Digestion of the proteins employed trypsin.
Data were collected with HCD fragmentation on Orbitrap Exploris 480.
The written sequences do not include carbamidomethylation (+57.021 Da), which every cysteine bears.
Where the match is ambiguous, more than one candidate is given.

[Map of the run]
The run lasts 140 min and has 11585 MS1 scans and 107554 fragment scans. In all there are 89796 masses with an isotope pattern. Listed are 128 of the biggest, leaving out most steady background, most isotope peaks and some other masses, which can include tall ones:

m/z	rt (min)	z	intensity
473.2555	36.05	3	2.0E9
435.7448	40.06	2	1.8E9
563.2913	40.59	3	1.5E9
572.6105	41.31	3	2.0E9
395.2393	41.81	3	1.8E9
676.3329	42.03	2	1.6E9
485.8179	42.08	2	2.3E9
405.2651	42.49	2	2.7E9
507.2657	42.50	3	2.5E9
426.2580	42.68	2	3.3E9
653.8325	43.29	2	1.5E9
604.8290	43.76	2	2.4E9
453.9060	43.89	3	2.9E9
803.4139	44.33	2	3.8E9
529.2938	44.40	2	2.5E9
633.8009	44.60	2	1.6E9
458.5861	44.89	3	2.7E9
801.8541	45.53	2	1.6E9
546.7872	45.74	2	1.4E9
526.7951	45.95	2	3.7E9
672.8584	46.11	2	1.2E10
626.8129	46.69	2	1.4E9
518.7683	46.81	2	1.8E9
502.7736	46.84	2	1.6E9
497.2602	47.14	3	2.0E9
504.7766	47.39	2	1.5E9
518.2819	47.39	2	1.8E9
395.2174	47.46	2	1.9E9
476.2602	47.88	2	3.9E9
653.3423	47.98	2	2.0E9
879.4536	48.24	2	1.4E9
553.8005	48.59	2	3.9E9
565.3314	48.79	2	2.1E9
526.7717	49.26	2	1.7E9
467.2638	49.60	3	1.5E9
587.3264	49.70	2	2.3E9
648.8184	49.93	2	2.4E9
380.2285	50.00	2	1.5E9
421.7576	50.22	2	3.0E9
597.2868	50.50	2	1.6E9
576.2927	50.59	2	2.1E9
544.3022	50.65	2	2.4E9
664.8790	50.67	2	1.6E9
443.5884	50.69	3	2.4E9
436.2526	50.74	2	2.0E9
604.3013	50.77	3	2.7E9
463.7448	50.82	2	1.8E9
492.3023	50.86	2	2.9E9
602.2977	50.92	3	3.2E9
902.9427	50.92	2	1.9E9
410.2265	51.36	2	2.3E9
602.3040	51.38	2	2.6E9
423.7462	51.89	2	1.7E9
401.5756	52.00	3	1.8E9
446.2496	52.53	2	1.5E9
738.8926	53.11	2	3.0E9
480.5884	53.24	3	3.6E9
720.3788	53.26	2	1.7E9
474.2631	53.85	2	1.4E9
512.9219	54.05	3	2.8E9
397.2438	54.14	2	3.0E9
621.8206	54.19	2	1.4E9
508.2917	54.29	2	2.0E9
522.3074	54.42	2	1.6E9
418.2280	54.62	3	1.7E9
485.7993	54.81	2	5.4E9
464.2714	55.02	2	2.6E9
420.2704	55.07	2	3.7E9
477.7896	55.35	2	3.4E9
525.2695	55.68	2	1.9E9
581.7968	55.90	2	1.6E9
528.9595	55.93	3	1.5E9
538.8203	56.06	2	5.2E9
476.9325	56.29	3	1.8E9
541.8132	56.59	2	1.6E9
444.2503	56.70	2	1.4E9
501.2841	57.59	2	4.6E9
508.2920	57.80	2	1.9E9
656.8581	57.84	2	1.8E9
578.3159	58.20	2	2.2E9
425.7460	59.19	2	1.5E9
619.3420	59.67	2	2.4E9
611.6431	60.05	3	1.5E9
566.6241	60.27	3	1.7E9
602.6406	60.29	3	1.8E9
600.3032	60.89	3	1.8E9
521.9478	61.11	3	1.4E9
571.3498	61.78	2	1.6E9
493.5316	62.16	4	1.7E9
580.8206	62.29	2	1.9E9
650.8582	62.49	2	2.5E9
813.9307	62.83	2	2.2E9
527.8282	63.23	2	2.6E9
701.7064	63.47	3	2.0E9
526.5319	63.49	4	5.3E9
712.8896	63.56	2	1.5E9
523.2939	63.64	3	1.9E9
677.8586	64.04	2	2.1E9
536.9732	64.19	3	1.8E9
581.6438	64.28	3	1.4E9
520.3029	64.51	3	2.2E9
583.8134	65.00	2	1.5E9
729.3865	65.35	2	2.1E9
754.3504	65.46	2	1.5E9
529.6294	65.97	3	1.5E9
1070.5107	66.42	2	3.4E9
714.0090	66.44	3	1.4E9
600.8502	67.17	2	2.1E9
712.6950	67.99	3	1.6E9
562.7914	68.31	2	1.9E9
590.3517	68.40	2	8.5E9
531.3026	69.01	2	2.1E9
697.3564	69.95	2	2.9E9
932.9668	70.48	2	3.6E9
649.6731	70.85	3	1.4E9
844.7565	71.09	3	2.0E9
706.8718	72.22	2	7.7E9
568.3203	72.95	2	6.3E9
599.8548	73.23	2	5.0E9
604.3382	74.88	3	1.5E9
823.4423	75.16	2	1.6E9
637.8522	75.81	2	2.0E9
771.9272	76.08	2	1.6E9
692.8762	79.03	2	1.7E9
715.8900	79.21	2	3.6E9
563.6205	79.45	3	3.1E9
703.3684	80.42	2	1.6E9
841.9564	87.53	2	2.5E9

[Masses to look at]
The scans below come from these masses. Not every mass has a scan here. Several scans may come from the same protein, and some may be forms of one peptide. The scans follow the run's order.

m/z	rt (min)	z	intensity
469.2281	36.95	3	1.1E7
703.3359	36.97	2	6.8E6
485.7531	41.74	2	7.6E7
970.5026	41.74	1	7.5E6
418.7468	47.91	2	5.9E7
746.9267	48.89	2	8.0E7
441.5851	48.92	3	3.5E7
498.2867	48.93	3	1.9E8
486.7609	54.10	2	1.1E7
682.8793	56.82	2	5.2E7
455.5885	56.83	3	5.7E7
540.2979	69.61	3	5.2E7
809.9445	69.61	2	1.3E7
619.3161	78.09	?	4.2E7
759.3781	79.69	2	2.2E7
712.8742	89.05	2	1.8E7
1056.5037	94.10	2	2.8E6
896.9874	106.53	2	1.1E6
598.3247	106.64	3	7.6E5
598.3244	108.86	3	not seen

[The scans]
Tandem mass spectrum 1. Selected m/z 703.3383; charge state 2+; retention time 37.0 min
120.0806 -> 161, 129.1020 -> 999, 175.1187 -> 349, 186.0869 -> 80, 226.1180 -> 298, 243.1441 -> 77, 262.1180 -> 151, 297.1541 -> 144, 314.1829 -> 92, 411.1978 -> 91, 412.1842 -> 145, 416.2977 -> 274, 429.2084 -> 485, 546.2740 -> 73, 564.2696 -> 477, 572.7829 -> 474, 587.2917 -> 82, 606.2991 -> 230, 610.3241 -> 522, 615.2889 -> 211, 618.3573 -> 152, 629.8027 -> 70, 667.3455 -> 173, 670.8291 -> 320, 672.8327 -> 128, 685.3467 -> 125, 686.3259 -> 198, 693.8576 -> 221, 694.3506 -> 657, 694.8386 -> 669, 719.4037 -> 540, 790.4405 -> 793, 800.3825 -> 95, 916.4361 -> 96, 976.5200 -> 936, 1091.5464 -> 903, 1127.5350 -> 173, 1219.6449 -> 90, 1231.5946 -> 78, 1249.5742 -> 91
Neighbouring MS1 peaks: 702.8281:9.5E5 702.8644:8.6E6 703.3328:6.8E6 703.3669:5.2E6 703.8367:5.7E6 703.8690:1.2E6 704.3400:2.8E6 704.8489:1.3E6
Likeliest peptide: ANKDWATSDEIR - 95%
Source protein: a variant or close relative of Cysteine--tRNA ligase (cysS, A0A6N2X1I6, Bacteroides intestinalis)
Peaks accounted for: y(1) = 175.1187; b(2) = 186.0869; b(3)-NH3 = 297.1541; b(3) = 314.1829; b(4)-H2O = 411.1978; b(4)-NH3 = 412.1842; b(4) = 429.2084; a(5) = 587.2917; b(5) = 615.2889; b(6) = 686.3259

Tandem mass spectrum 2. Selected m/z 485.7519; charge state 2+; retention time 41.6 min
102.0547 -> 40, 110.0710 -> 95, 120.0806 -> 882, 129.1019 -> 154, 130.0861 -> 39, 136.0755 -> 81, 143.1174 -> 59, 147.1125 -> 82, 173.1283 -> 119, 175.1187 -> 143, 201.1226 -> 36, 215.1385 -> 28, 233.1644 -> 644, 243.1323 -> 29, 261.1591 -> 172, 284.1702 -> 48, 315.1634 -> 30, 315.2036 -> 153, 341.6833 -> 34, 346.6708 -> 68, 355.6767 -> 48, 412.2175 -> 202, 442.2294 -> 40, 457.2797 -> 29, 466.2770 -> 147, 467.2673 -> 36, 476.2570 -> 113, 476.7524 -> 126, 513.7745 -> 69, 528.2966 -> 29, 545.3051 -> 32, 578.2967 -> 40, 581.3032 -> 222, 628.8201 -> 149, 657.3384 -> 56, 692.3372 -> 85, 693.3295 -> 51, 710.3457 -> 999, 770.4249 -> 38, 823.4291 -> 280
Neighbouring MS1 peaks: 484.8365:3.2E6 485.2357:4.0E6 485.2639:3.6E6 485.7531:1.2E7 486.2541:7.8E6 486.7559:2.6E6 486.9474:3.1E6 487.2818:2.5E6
Likeliest peptide: FLEDYKR - 99%
Source protein: Probable transaldolase (fsa, A0A414L840, Bacteroides intestinalis)
Peaks accounted for: imm. E = 102.0547; imm. F = 120.0806; imm. Y = 136.0755; y(1) = 175.1187; int(LE-CO) = 215.1385; a(2) = 233.1644; int(LE) = 243.1323; b(2) = 261.1591; y(5)-H2O++ = 346.6708; y(5)++ = 355.6767; y(6)++ = 412.2175; y(3) = 466.2770; precursor-H2O++ = 476.7524; y(4) = 581.3032; y(5)-H2O = 692.3372; y(5) = 710.3457; y(6) = 823.4291

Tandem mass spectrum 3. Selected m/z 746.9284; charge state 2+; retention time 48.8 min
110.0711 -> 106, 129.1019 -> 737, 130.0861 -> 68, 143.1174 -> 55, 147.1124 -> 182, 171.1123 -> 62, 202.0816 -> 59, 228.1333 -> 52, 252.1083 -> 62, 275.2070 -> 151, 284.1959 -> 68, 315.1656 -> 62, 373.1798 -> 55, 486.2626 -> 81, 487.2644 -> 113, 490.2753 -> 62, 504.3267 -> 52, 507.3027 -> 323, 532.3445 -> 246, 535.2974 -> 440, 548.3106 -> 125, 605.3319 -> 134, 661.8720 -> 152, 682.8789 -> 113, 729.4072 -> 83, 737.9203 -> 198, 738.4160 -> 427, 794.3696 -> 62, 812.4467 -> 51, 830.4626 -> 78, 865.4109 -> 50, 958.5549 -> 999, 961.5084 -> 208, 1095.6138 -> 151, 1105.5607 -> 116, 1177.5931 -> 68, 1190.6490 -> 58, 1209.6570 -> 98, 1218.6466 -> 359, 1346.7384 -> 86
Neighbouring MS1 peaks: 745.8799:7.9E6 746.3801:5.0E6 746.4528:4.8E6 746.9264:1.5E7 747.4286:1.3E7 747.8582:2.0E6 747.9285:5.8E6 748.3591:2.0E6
Likeliest peptide: GLLNHPLTDSGLKK - 99%
Source protein: Probable transaldolase (fsa, A0A414L840, Bacteroides intestinalis)
Peaks accounted for: imm. H = 110.0711; y(1)-H2O = 129.1019; y(1)-NH3 = 130.0861; a(2) = 143.1174; y(1) = 147.1124; b(2) = 171.1123; int(LN) = 228.1333; int(NH) = 252.1083; y(2) = 275.2070; b(3) = 284.1959; a(5) = 507.3027; y(5) = 532.3445; b(5) = 535.2974; y(10)++ = 548.3106; y(11)++ = 605.3319; y(12)++ = 661.8720; precursor-H2O++ = 737.9203; precursor-NH3++ = 738.4160; y(9) = 958.5549; b(9) = 961.5084; y(10) = 1095.6138; b(11) = 1105.5607; a(12) = 1190.6490; y(11) = 1209.6570; b(12) = 1218.6466; b(13) = 1346.7384

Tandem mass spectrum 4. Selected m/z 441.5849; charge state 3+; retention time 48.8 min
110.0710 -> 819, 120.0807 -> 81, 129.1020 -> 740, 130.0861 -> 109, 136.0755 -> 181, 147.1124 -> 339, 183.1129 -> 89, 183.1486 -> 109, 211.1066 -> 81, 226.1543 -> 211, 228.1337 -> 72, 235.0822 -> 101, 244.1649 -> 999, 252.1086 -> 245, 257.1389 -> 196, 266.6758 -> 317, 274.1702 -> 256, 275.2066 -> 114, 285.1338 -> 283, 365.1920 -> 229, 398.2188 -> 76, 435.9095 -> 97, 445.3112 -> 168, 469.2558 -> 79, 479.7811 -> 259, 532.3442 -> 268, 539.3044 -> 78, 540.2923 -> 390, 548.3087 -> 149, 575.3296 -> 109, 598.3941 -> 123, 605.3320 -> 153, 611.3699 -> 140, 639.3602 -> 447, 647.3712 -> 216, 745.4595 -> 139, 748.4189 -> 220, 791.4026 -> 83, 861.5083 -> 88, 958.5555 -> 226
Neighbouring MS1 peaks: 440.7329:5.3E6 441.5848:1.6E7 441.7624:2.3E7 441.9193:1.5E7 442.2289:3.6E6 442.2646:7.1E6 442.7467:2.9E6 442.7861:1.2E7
Against scan 3, the neutral mass is about 170.11 Da lighter. The two peak together, so the shorter may have broken off the longer in the ion source. Recurring here: scan 3's y(1), y(2), y(5), y(9), y(10)++ and y(11)++. Moved by the same mass: scan 3's b(5) to 365.1920 (b(3) here), b(9) to 791.4026 (b(7) here).
Likeliest peptide: LNHPLTDSGLKK - 99%
Source protein: Probable transaldolase (fsa, A0A414L840, Bacteroides intestinalis)
Peaks accounted for: imm. H = 110.0710; y(1)-H2O = 129.1020; y(1)-NH3 = 130.0861; y(1) = 147.1124; b(2)-NH3 = 211.1066; b(2) = 228.1337; int(NH) = 252.1086; y(5)++ = 266.6758; y(2) = 275.2066; b(3) = 365.1920; precursor-NH3+++ = 435.9095; y(4) = 445.3112; y(9)++ = 479.7811; y(5) = 532.3442; y(10)-H2O++ = 539.3044; y(10)++ = 548.3087; b(5) = 575.3296; y(11)++ = 605.3320; y(6) = 647.3712; y(7) = 748.4189; b(7) = 791.4026; y(8) = 861.5083; y(9) = 958.5555

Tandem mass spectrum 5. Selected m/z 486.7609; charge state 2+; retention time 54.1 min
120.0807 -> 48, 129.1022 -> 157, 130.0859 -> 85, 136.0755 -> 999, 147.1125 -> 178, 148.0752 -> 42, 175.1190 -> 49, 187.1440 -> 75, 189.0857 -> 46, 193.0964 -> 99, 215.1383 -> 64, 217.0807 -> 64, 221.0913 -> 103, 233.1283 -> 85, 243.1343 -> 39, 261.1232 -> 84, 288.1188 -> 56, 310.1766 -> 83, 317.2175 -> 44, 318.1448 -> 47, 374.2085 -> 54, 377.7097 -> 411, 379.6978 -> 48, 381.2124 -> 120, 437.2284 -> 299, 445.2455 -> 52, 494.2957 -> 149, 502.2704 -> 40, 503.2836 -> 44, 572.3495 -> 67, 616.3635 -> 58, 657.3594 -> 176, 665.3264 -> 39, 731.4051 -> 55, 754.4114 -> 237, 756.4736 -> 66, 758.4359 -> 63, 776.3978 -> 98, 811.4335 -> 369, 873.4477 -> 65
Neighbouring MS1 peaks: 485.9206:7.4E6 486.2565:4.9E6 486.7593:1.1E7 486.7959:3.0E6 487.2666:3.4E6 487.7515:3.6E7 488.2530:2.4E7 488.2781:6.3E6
Likeliest peptide: VPCIADGIK - 99%
Source protein: Probable transaldolase (fsa, A0A414L840, Bacteroides intestinalis)
Peaks accounted for: y(1)-H2O = 129.1022; y(1)-NH3 = 130.0859; y(1) = 147.1125; y(3) = 317.2175; y(7)-H2O++ = 379.6978; y(8)++ = 437.2284; y(5) = 503.2836; y(6) = 616.3635; y(7) = 776.3978; y(8) = 873.4477
Probably mixed in: YGPYIAYK, 2+, precursor 487.75. Ions: b(2) = 221.0913; y(2) = 310.1766; b(3) = 318.1448; y(3) = 381.2124; y(4) = 494.2957; y(5) = 657.3594; b(6) = 665.3264; y(6) = 754.4114; y(7) = 811.4335

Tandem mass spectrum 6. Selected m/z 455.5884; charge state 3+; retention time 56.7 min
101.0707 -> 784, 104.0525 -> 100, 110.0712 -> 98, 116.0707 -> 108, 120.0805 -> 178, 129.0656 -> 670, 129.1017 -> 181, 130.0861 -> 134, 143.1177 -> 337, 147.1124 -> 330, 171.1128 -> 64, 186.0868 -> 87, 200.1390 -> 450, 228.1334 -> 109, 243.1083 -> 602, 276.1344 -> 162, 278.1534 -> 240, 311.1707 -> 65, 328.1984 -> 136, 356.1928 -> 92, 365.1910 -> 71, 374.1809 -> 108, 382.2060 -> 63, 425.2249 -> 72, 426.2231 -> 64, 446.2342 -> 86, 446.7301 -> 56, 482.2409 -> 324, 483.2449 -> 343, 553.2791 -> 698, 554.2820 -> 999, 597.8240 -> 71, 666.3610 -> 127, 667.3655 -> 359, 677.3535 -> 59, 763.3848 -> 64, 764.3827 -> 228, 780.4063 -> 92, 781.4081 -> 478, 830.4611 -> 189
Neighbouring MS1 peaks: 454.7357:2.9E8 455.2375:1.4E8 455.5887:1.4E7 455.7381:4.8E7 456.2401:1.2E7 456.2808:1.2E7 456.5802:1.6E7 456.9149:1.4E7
Compared with scan 3, the neutral mass is about 128.10 Da lighter. The peaks in common include scan 3's b(2) and y(1). Moved by the same mass, divided by the ion's charge: that scan's y(9) to 830.4611 (y(8) here), y(12)++ to 597.8240 (y(11)++ here).
Likeliest peptide: GLLNHPLTDSGLK - 90%
Source protein: Probable transaldolase (fsa, A0A414L840, Bacteroides intestinalis)
Peaks accounted for: imm. H = 110.0712; y(1)-H2O = 129.1017; y(1)-NH3 = 130.0861; a(2) = 143.1177; y(1) = 147.1124; b(2) = 171.1128; int(LNH) = 365.1910; b(11)++ = 553.2791; y(11)++ = 597.8240; y(8) = 830.4611

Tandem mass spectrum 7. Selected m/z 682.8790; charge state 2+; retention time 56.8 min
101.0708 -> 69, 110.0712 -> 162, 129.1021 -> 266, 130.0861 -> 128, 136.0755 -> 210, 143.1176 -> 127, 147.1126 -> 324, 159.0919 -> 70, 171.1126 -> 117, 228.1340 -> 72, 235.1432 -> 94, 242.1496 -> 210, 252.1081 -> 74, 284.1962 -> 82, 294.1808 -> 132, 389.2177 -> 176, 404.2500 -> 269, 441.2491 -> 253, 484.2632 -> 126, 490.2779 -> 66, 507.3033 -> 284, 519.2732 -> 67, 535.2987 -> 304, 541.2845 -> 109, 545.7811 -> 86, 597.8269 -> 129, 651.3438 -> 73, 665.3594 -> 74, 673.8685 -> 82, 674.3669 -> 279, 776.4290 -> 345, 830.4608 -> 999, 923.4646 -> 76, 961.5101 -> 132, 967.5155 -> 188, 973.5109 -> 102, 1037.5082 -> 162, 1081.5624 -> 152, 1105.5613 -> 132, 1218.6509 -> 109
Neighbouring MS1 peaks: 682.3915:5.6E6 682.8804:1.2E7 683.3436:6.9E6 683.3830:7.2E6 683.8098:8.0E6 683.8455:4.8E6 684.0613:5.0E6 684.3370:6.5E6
Same neutral mass as scan 6, in a different charge state and at about the same time. Recurring here: scan 6's b(2), y(1), y(8) and y(11)++.
Likeliest peptide: GLLNHPLTDSGLK - 99%
Source protein: Probable transaldolase (fsa, A0A414L840, Bacteroides intestinalis)
Peaks accounted for: imm. H = 110.0712; y(1)-H2O = 129.1021; y(1)-NH3 = 130.0861; a(2) = 143.1176; y(1) = 147.1126; b(2) = 171.1126; int(LN) = 228.1340; int(NH) = 252.1081; b(3) = 284.1962; y(4) = 404.2500; y(9)++ = 484.2632; a(5) = 507.3033; y(5) = 519.2732; b(5) = 535.2987; y(10)++ = 541.2845; y(11)++ = 597.8269; precursor-H2O++ = 673.8685; precursor-NH3++ = 674.3669; y(8) = 830.4608; b(9) = 961.5101; y(9) = 967.5155; y(10) = 1081.5624; b(11) = 1105.5613; b(12) = 1218.6509

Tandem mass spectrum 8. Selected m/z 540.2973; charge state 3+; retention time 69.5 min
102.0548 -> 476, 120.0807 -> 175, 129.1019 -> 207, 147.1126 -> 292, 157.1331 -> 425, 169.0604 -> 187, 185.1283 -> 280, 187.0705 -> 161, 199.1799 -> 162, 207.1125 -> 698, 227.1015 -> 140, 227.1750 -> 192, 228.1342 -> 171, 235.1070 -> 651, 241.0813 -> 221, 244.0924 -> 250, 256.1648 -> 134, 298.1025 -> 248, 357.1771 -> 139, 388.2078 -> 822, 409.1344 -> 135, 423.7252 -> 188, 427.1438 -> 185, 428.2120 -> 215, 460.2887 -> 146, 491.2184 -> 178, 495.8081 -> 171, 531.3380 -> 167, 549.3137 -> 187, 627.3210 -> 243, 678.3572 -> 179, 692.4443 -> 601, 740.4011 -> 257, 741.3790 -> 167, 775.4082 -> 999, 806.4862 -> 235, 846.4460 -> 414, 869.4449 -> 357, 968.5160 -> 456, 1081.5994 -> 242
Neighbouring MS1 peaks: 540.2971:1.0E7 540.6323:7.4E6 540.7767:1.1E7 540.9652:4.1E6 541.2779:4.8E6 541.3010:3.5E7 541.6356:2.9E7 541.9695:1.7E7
Likeliest peptide: EGEELAALNPHIVVK - 90%
Source protein: Probable transaldolase (fsa, A0A414L840, Bacteroides intestinalis)
Peaks accounted for: a(1) = 102.0548; y(1)-H2O = 129.1019; y(1) = 147.1126; b(2)-H2O = 169.0604; b(2) = 187.0705; int(LAA) = 256.1648; b(3)-H2O = 298.1025; b(4)-H2O = 427.1438; y(8)++ = 460.2887; y(9)++ = 495.8081; y(6) = 692.4443; y(7) = 806.4862
Probably mixed in: SFAPEFINR, 2+, precursor 540.78. Ions: b(2) = 235.1070; y(4) = 549.3137; y(5) = 678.3572; y(6) = 775.4082; y(7) = 846.4460

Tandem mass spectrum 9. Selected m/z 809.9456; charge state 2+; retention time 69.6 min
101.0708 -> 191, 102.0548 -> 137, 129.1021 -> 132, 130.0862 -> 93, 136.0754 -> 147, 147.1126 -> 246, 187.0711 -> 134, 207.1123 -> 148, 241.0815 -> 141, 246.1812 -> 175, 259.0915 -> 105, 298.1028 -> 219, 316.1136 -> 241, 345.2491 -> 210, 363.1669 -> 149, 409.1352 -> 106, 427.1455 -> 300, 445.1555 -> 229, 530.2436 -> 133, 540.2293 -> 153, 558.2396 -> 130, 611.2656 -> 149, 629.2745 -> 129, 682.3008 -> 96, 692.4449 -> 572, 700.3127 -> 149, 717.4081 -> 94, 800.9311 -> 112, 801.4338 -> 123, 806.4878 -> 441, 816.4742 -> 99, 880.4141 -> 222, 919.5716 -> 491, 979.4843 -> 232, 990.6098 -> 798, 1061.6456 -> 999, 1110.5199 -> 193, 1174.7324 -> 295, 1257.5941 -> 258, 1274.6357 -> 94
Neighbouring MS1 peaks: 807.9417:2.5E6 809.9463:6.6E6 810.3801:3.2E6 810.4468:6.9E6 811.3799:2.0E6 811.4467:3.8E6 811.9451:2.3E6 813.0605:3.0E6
The same neutral mass as scan 8, at another charge and at about the same time. Shared peaks include that scan's b(2), y(1), y(6) and y(7).
Likeliest peptide: EGEELAALNPHIVVK - 99%
Source protein: Probable transaldolase (fsa, A0A414L840, Bacteroides intestinalis)
Peaks accounted for: a(1) = 102.0548; y(1)-H2O = 129.1021; y(1)-NH3 = 130.0862; y(1) = 147.1126; b(2) = 187.0711; int(EE-H2O) = 241.0815; y(2) = 246.1812; int(EE) = 259.0915; b(3)-H2O = 298.1028; b(3) = 316.1136; y(3) = 345.2491; b(4)-H2O = 427.1455; b(4) = 445.1555; a(5) = 530.2436; b(5)-H2O = 540.2293; b(5) = 558.2396; b(6)-H2O = 611.2656; b(6) = 629.2745; b(7)-H2O = 682.3008; y(6) = 692.4449; b(7) = 700.3127; precursor-H2O++ = 800.9311; precursor-NH3++ = 801.4338; y(7) = 806.4878; y(8) = 919.5716; y(9) = 990.6098; y(10) = 1061.6456; y(11) = 1174.7324; b(12) = 1274.6357
Probably mixed in: AYQFMVDNGYNAVK, 2+, precursor 810.38. Ions: b(3) = 363.1669; y(8) = 880.4141; y(9) = 979.4843; y(10) = 1110.5199; y(11) = 1257.5941

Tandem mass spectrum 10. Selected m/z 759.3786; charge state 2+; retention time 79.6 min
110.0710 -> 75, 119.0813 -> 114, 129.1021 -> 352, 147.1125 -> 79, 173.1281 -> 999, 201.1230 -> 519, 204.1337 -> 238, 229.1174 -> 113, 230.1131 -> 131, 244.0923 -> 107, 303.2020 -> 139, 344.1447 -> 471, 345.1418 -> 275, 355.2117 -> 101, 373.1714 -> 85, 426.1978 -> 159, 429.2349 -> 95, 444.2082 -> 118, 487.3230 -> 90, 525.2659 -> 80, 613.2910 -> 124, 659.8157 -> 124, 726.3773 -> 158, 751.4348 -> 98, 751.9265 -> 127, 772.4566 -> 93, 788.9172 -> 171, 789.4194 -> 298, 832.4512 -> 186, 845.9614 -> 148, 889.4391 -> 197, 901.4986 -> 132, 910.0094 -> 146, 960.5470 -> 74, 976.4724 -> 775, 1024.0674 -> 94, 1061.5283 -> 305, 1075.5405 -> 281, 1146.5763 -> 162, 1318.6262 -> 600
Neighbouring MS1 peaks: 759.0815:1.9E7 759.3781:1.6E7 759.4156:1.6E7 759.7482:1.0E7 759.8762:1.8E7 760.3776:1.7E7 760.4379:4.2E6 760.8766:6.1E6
Likeliest peptide: LDDICEDGIALVGK - 99%
Source protein: Probable transaldolase (fsa, A0A414L840, Bacteroides intestinalis)
Peaks accounted for: y(1)-H2O = 129.1021; y(1) = 147.1125; a(2) = 201.1230; y(2) = 204.1337; b(2) = 229.1174; y(3) = 303.2020; b(3) = 344.1447; y(5) = 487.3230; y(8) = 772.4566; y(9) = 901.4986; y(10) = 1061.5283

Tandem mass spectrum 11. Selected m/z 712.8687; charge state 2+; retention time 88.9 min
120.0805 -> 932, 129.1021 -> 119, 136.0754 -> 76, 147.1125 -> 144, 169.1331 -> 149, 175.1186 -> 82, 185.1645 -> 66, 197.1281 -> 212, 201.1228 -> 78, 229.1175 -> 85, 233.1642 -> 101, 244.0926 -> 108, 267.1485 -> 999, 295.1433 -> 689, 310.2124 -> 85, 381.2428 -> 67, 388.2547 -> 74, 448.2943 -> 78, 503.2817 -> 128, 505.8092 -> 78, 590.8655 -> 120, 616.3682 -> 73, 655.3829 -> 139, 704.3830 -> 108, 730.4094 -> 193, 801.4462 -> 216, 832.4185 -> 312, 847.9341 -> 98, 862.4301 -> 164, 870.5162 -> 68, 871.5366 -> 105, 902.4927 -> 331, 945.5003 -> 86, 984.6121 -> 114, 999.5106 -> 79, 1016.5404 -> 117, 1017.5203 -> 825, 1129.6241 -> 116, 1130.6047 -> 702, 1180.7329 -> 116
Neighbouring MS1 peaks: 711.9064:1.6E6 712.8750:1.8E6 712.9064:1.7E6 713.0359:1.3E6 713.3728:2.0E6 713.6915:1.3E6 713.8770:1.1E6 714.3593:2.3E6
Likeliest peptide: FFIDTANLDQIK - 90%
Source protein: Probable transaldolase (fsa, A0A414L840, Bacteroides intestinalis)
Peaks accounted for: imm. F = 120.0805; y(1)-H2O = 129.1021; y(1) = 147.1125; int(ID-CO) = 201.1228; int(ID) = 229.1175; int(DQ) = 244.0926; a(2) = 267.1485; b(2) = 295.1433; y(3) = 388.2547; y(4) = 503.2817; y(5) = 616.3682; y(6) = 730.4094; y(7) = 801.4462; y(8) = 902.4927; y(9)-H2O = 999.5106; y(9) = 1017.5203; y(10) = 1130.6047
Probably mixed in: VPVLAIPENTPFK, 2+, precursor 712.91. Ions: b(2) = 197.1281; y(7) = 832.4185; y(8) = 945.5003; y(9) = 1016.5404; y(10) = 1129.6241

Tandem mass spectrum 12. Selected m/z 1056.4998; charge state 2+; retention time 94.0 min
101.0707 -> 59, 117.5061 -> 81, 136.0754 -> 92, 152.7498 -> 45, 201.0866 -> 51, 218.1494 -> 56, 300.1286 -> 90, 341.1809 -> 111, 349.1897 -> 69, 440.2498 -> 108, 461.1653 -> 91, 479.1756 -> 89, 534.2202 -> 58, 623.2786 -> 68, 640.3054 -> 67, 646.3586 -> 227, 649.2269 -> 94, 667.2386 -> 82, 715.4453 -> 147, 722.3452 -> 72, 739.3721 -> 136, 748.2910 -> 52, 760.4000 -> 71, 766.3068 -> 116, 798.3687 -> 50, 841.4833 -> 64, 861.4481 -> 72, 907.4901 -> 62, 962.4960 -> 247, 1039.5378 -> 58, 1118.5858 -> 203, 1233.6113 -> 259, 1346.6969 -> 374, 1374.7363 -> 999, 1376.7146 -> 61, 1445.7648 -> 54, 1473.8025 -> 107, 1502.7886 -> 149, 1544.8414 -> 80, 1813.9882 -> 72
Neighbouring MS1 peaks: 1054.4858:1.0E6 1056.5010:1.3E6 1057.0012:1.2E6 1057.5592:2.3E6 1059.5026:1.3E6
Likeliest peptide: EAYDMGVLDGVTTNPSLMAK - 99%
Source protein: Probable transaldolase (fsa, A0A414L840, Bacteroides intestinalis)
Peaks accounted for: imm. Y = 136.0754; b(2) = 201.0866; y(2) = 218.1494; y(3) = 349.1897; b(4)-H2O = 461.1653; b(4) = 479.1756; y(6) = 646.3586; b(6)-H2O = 649.2269; b(6) = 667.2386; b(7)-H2O = 748.2910; y(7) = 760.4000; b(7) = 766.3068; y(8) = 861.4481; y(9) = 962.4960; y(11) = 1118.5858; y(12) = 1233.6113; y(13) = 1346.6969; y(14) = 1445.7648; y(15) = 1502.7886

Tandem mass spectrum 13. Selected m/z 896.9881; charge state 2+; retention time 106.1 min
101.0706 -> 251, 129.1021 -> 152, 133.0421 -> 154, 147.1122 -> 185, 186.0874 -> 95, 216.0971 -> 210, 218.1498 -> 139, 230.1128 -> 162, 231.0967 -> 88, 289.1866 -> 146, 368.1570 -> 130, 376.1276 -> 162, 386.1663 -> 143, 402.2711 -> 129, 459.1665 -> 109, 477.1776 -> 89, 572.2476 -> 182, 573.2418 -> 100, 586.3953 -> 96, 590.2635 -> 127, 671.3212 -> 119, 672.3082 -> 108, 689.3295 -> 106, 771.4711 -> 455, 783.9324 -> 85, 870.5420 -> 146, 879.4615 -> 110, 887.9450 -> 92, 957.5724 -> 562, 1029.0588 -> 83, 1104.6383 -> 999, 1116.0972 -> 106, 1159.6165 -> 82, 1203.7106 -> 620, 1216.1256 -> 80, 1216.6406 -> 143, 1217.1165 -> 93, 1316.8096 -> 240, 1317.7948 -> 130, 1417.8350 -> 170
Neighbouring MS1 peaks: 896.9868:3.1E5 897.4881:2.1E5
Likeliest peptide: TNCTLVFSVGQALLAAK - 99%
Source protein: Probable transaldolase (fsa, A0A414L840, Bacteroides intestinalis)
Peaks accounted for: imm. Q = 101.0706; y(1)-H2O = 129.1021; imm. C(cam) = 133.0421; y(1) = 147.1122; int(GQ) = 186.0874; b(2) = 216.0971; y(2) = 218.1498; y(3) = 289.1866; b(3) = 376.1276; y(4) = 402.2711; b(4)-H2O = 459.1665; b(4) = 477.1776; b(5)-H2O = 572.2476; b(5)-NH3 = 573.2418; y(6) = 586.3953; b(5) = 590.2635; b(6)-H2O = 671.3212; b(6)-NH3 = 672.3082; b(6) = 689.3295; y(8) = 771.4711; y(9) = 870.5420; y(10) = 957.5724; y(11) = 1104.6383; y(12) = 1203.7106; y(13) = 1316.8096; y(14) = 1417.8350

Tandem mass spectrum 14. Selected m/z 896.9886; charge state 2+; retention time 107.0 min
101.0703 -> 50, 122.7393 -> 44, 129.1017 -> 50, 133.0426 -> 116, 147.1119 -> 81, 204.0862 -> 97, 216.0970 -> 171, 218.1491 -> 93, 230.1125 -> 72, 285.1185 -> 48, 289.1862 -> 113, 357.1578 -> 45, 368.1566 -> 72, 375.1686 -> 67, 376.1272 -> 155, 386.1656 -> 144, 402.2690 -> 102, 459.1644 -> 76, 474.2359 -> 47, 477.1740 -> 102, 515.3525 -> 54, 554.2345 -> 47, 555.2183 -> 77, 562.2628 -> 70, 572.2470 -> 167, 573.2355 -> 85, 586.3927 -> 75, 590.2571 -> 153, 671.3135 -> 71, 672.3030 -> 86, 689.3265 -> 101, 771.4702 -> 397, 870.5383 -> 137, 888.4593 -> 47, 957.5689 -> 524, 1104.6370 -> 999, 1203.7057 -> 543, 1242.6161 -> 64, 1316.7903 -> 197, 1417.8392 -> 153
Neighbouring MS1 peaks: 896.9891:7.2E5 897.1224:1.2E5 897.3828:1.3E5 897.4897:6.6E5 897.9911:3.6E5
Same precursor as scan 13. The peaks in common include scan 13's y(6), y(8), y(9), y(10), y(11), y(12), y(13) and y(14).
Likeliest peptide: TNCTLVFSVGQALLAAK - 99%
Source protein: Probable transaldolase (fsa, A0A414L840, Bacteroides intestinalis)
Peaks accounted for: imm. Q = 101.0703; y(1)-H2O = 129.1017; imm. C(cam) = 133.0426; y(1) = 147.1119; b(2) = 216.0970; y(2) = 218.1491; y(3) = 289.1862; int(CTL-H2O) = 357.1578; int(CTL) = 375.1686; b(3) = 376.1272; y(4) = 402.2690; b(4)-H2O = 459.1644; int(CTLV) = 474.2359; b(4) = 477.1740; y(5) = 515.3525; a(5) = 562.2628; b(5)-H2O = 572.2470; b(5)-NH3 = 573.2355; y(6) = 586.3927; b(5) = 590.2571; b(6)-H2O = 671.3135; b(6)-NH3 = 672.3030; b(6) = 689.3265; y(8) = 771.4702; y(9) = 870.5383; y(10) = 957.5689; y(11) = 1104.6370; y(12) = 1203.7057; y(13) = 1316.7903; y(14) = 1417.8392

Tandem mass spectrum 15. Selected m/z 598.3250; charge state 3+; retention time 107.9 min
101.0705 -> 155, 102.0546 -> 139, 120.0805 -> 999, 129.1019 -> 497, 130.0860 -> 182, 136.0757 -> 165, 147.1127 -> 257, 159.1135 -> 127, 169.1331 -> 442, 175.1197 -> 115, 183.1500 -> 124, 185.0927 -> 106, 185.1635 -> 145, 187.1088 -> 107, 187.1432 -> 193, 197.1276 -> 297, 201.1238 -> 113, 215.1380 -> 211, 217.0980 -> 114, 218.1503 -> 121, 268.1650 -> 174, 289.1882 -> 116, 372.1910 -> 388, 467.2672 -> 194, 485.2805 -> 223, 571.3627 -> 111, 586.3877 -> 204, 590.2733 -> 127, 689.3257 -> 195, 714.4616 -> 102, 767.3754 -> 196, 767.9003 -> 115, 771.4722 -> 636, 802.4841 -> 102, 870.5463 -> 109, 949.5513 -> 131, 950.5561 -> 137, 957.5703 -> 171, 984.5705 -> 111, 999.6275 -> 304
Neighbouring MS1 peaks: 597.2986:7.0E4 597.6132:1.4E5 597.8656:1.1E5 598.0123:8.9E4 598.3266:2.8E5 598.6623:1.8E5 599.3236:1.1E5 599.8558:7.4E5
Same neutral mass as scan 13, at another charge, but 2 min later. Shared peaks include scan 13's b(6), y(1), y(2), y(3), y(6), y(8), y(9) and y(10).
Likeliest peptide: TNCTLVFSVGQALLAAK - 99%
Source protein: Probable transaldolase (fsa, A0A414L840, Bacteroides intestinalis)
Peaks accounted for: imm. Q = 101.0705; imm. F = 120.0805; y(1)-H2O = 129.1019; y(1)-NH3 = 130.0860; y(1) = 147.1127; y(2)-NH3 = 201.1238; y(2) = 218.1503; y(3) = 289.1882; y(6) = 586.3877; b(6) = 689.3257; y(7) = 714.4616; y(8) = 771.4722; y(9) = 870.5463; y(10) = 957.5703

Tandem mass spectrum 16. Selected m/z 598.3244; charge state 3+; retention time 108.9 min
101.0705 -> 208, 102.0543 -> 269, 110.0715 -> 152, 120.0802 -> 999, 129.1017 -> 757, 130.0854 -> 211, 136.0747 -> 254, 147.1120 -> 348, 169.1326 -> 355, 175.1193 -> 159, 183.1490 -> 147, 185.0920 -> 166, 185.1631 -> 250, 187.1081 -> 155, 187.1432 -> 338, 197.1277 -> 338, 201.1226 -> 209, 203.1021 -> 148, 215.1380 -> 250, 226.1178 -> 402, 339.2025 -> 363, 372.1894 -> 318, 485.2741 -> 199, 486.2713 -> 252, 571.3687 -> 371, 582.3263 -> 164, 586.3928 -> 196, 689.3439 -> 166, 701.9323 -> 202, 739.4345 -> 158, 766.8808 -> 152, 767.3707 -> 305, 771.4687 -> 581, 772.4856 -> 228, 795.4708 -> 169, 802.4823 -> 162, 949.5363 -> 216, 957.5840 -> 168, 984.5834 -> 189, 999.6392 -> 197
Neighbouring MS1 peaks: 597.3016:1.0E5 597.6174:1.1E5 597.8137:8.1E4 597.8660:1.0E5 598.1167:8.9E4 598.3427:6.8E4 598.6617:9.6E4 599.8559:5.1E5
Same precursor as scan 15. Recurring here: scan 15's y(1), y(6), y(8) and y(10).
Likeliest peptide: TNCTLVFSVGQALLAAK - 90%
Source protein: Probable transaldolase (fsa, A0A414L840, Bacteroides intestinalis)
Peaks accounted for: imm. Q = 101.0705; imm. F = 120.0802; y(1)-H2O = 129.1017; y(1)-NH3 = 130.0854; y(1) = 147.1120; y(2)-NH3 = 201.1226; int(SVGQ) = 372.1894; y(6) = 586.3928; y(8) = 771.4687; y(10) = 957.5840

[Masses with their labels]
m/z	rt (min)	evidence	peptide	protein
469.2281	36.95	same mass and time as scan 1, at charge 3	ANKDWATSDEIR	a variant or close relative of cysS
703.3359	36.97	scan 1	ANKDWATSDEIR	a variant or close relative of cysS
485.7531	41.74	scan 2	FLEDYKR	fsa
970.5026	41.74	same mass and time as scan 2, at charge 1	FLEDYKR	fsa
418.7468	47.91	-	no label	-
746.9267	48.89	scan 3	GLLNHPLTDSGLKK	fsa
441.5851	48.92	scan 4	LNHPLTDSGLKK	fsa
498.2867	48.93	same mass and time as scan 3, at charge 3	GLLNHPLTDSGLKK	fsa
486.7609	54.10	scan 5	VPCIADGIK	fsa
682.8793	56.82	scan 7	GLLNHPLTDSGLK	fsa
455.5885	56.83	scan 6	GLLNHPLTDSGLK	fsa
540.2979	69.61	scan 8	EGEELAALNPHIVVK	fsa
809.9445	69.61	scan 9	EGEELAALNPHIVVK	fsa
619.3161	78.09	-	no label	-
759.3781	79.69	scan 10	LDDICEDGIALVGK	fsa
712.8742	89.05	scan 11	FFIDTANLDQIK	fsa
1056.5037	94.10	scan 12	EAYDMGVLDGVTTNPSLMAK	fsa
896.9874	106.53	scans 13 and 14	TNCTLVFSVGQALLAAK	fsa
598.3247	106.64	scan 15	TNCTLVFSVGQALLAAK	fsa
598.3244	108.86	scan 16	TNCTLVFSVGQALLAAK	fsa

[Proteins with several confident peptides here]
- Scans 2, 3, 4, 5, 6, 7, 8, 9, 10, 11, 12, 13, 14, 15 and 16: 10 peptides of Probable transaldolase (fsa, A0A414L840, Bacteroides intestinalis). These scans cover residues 3-34, 73-96, 108-124, 137-150 and 195-215 of its 218 residues.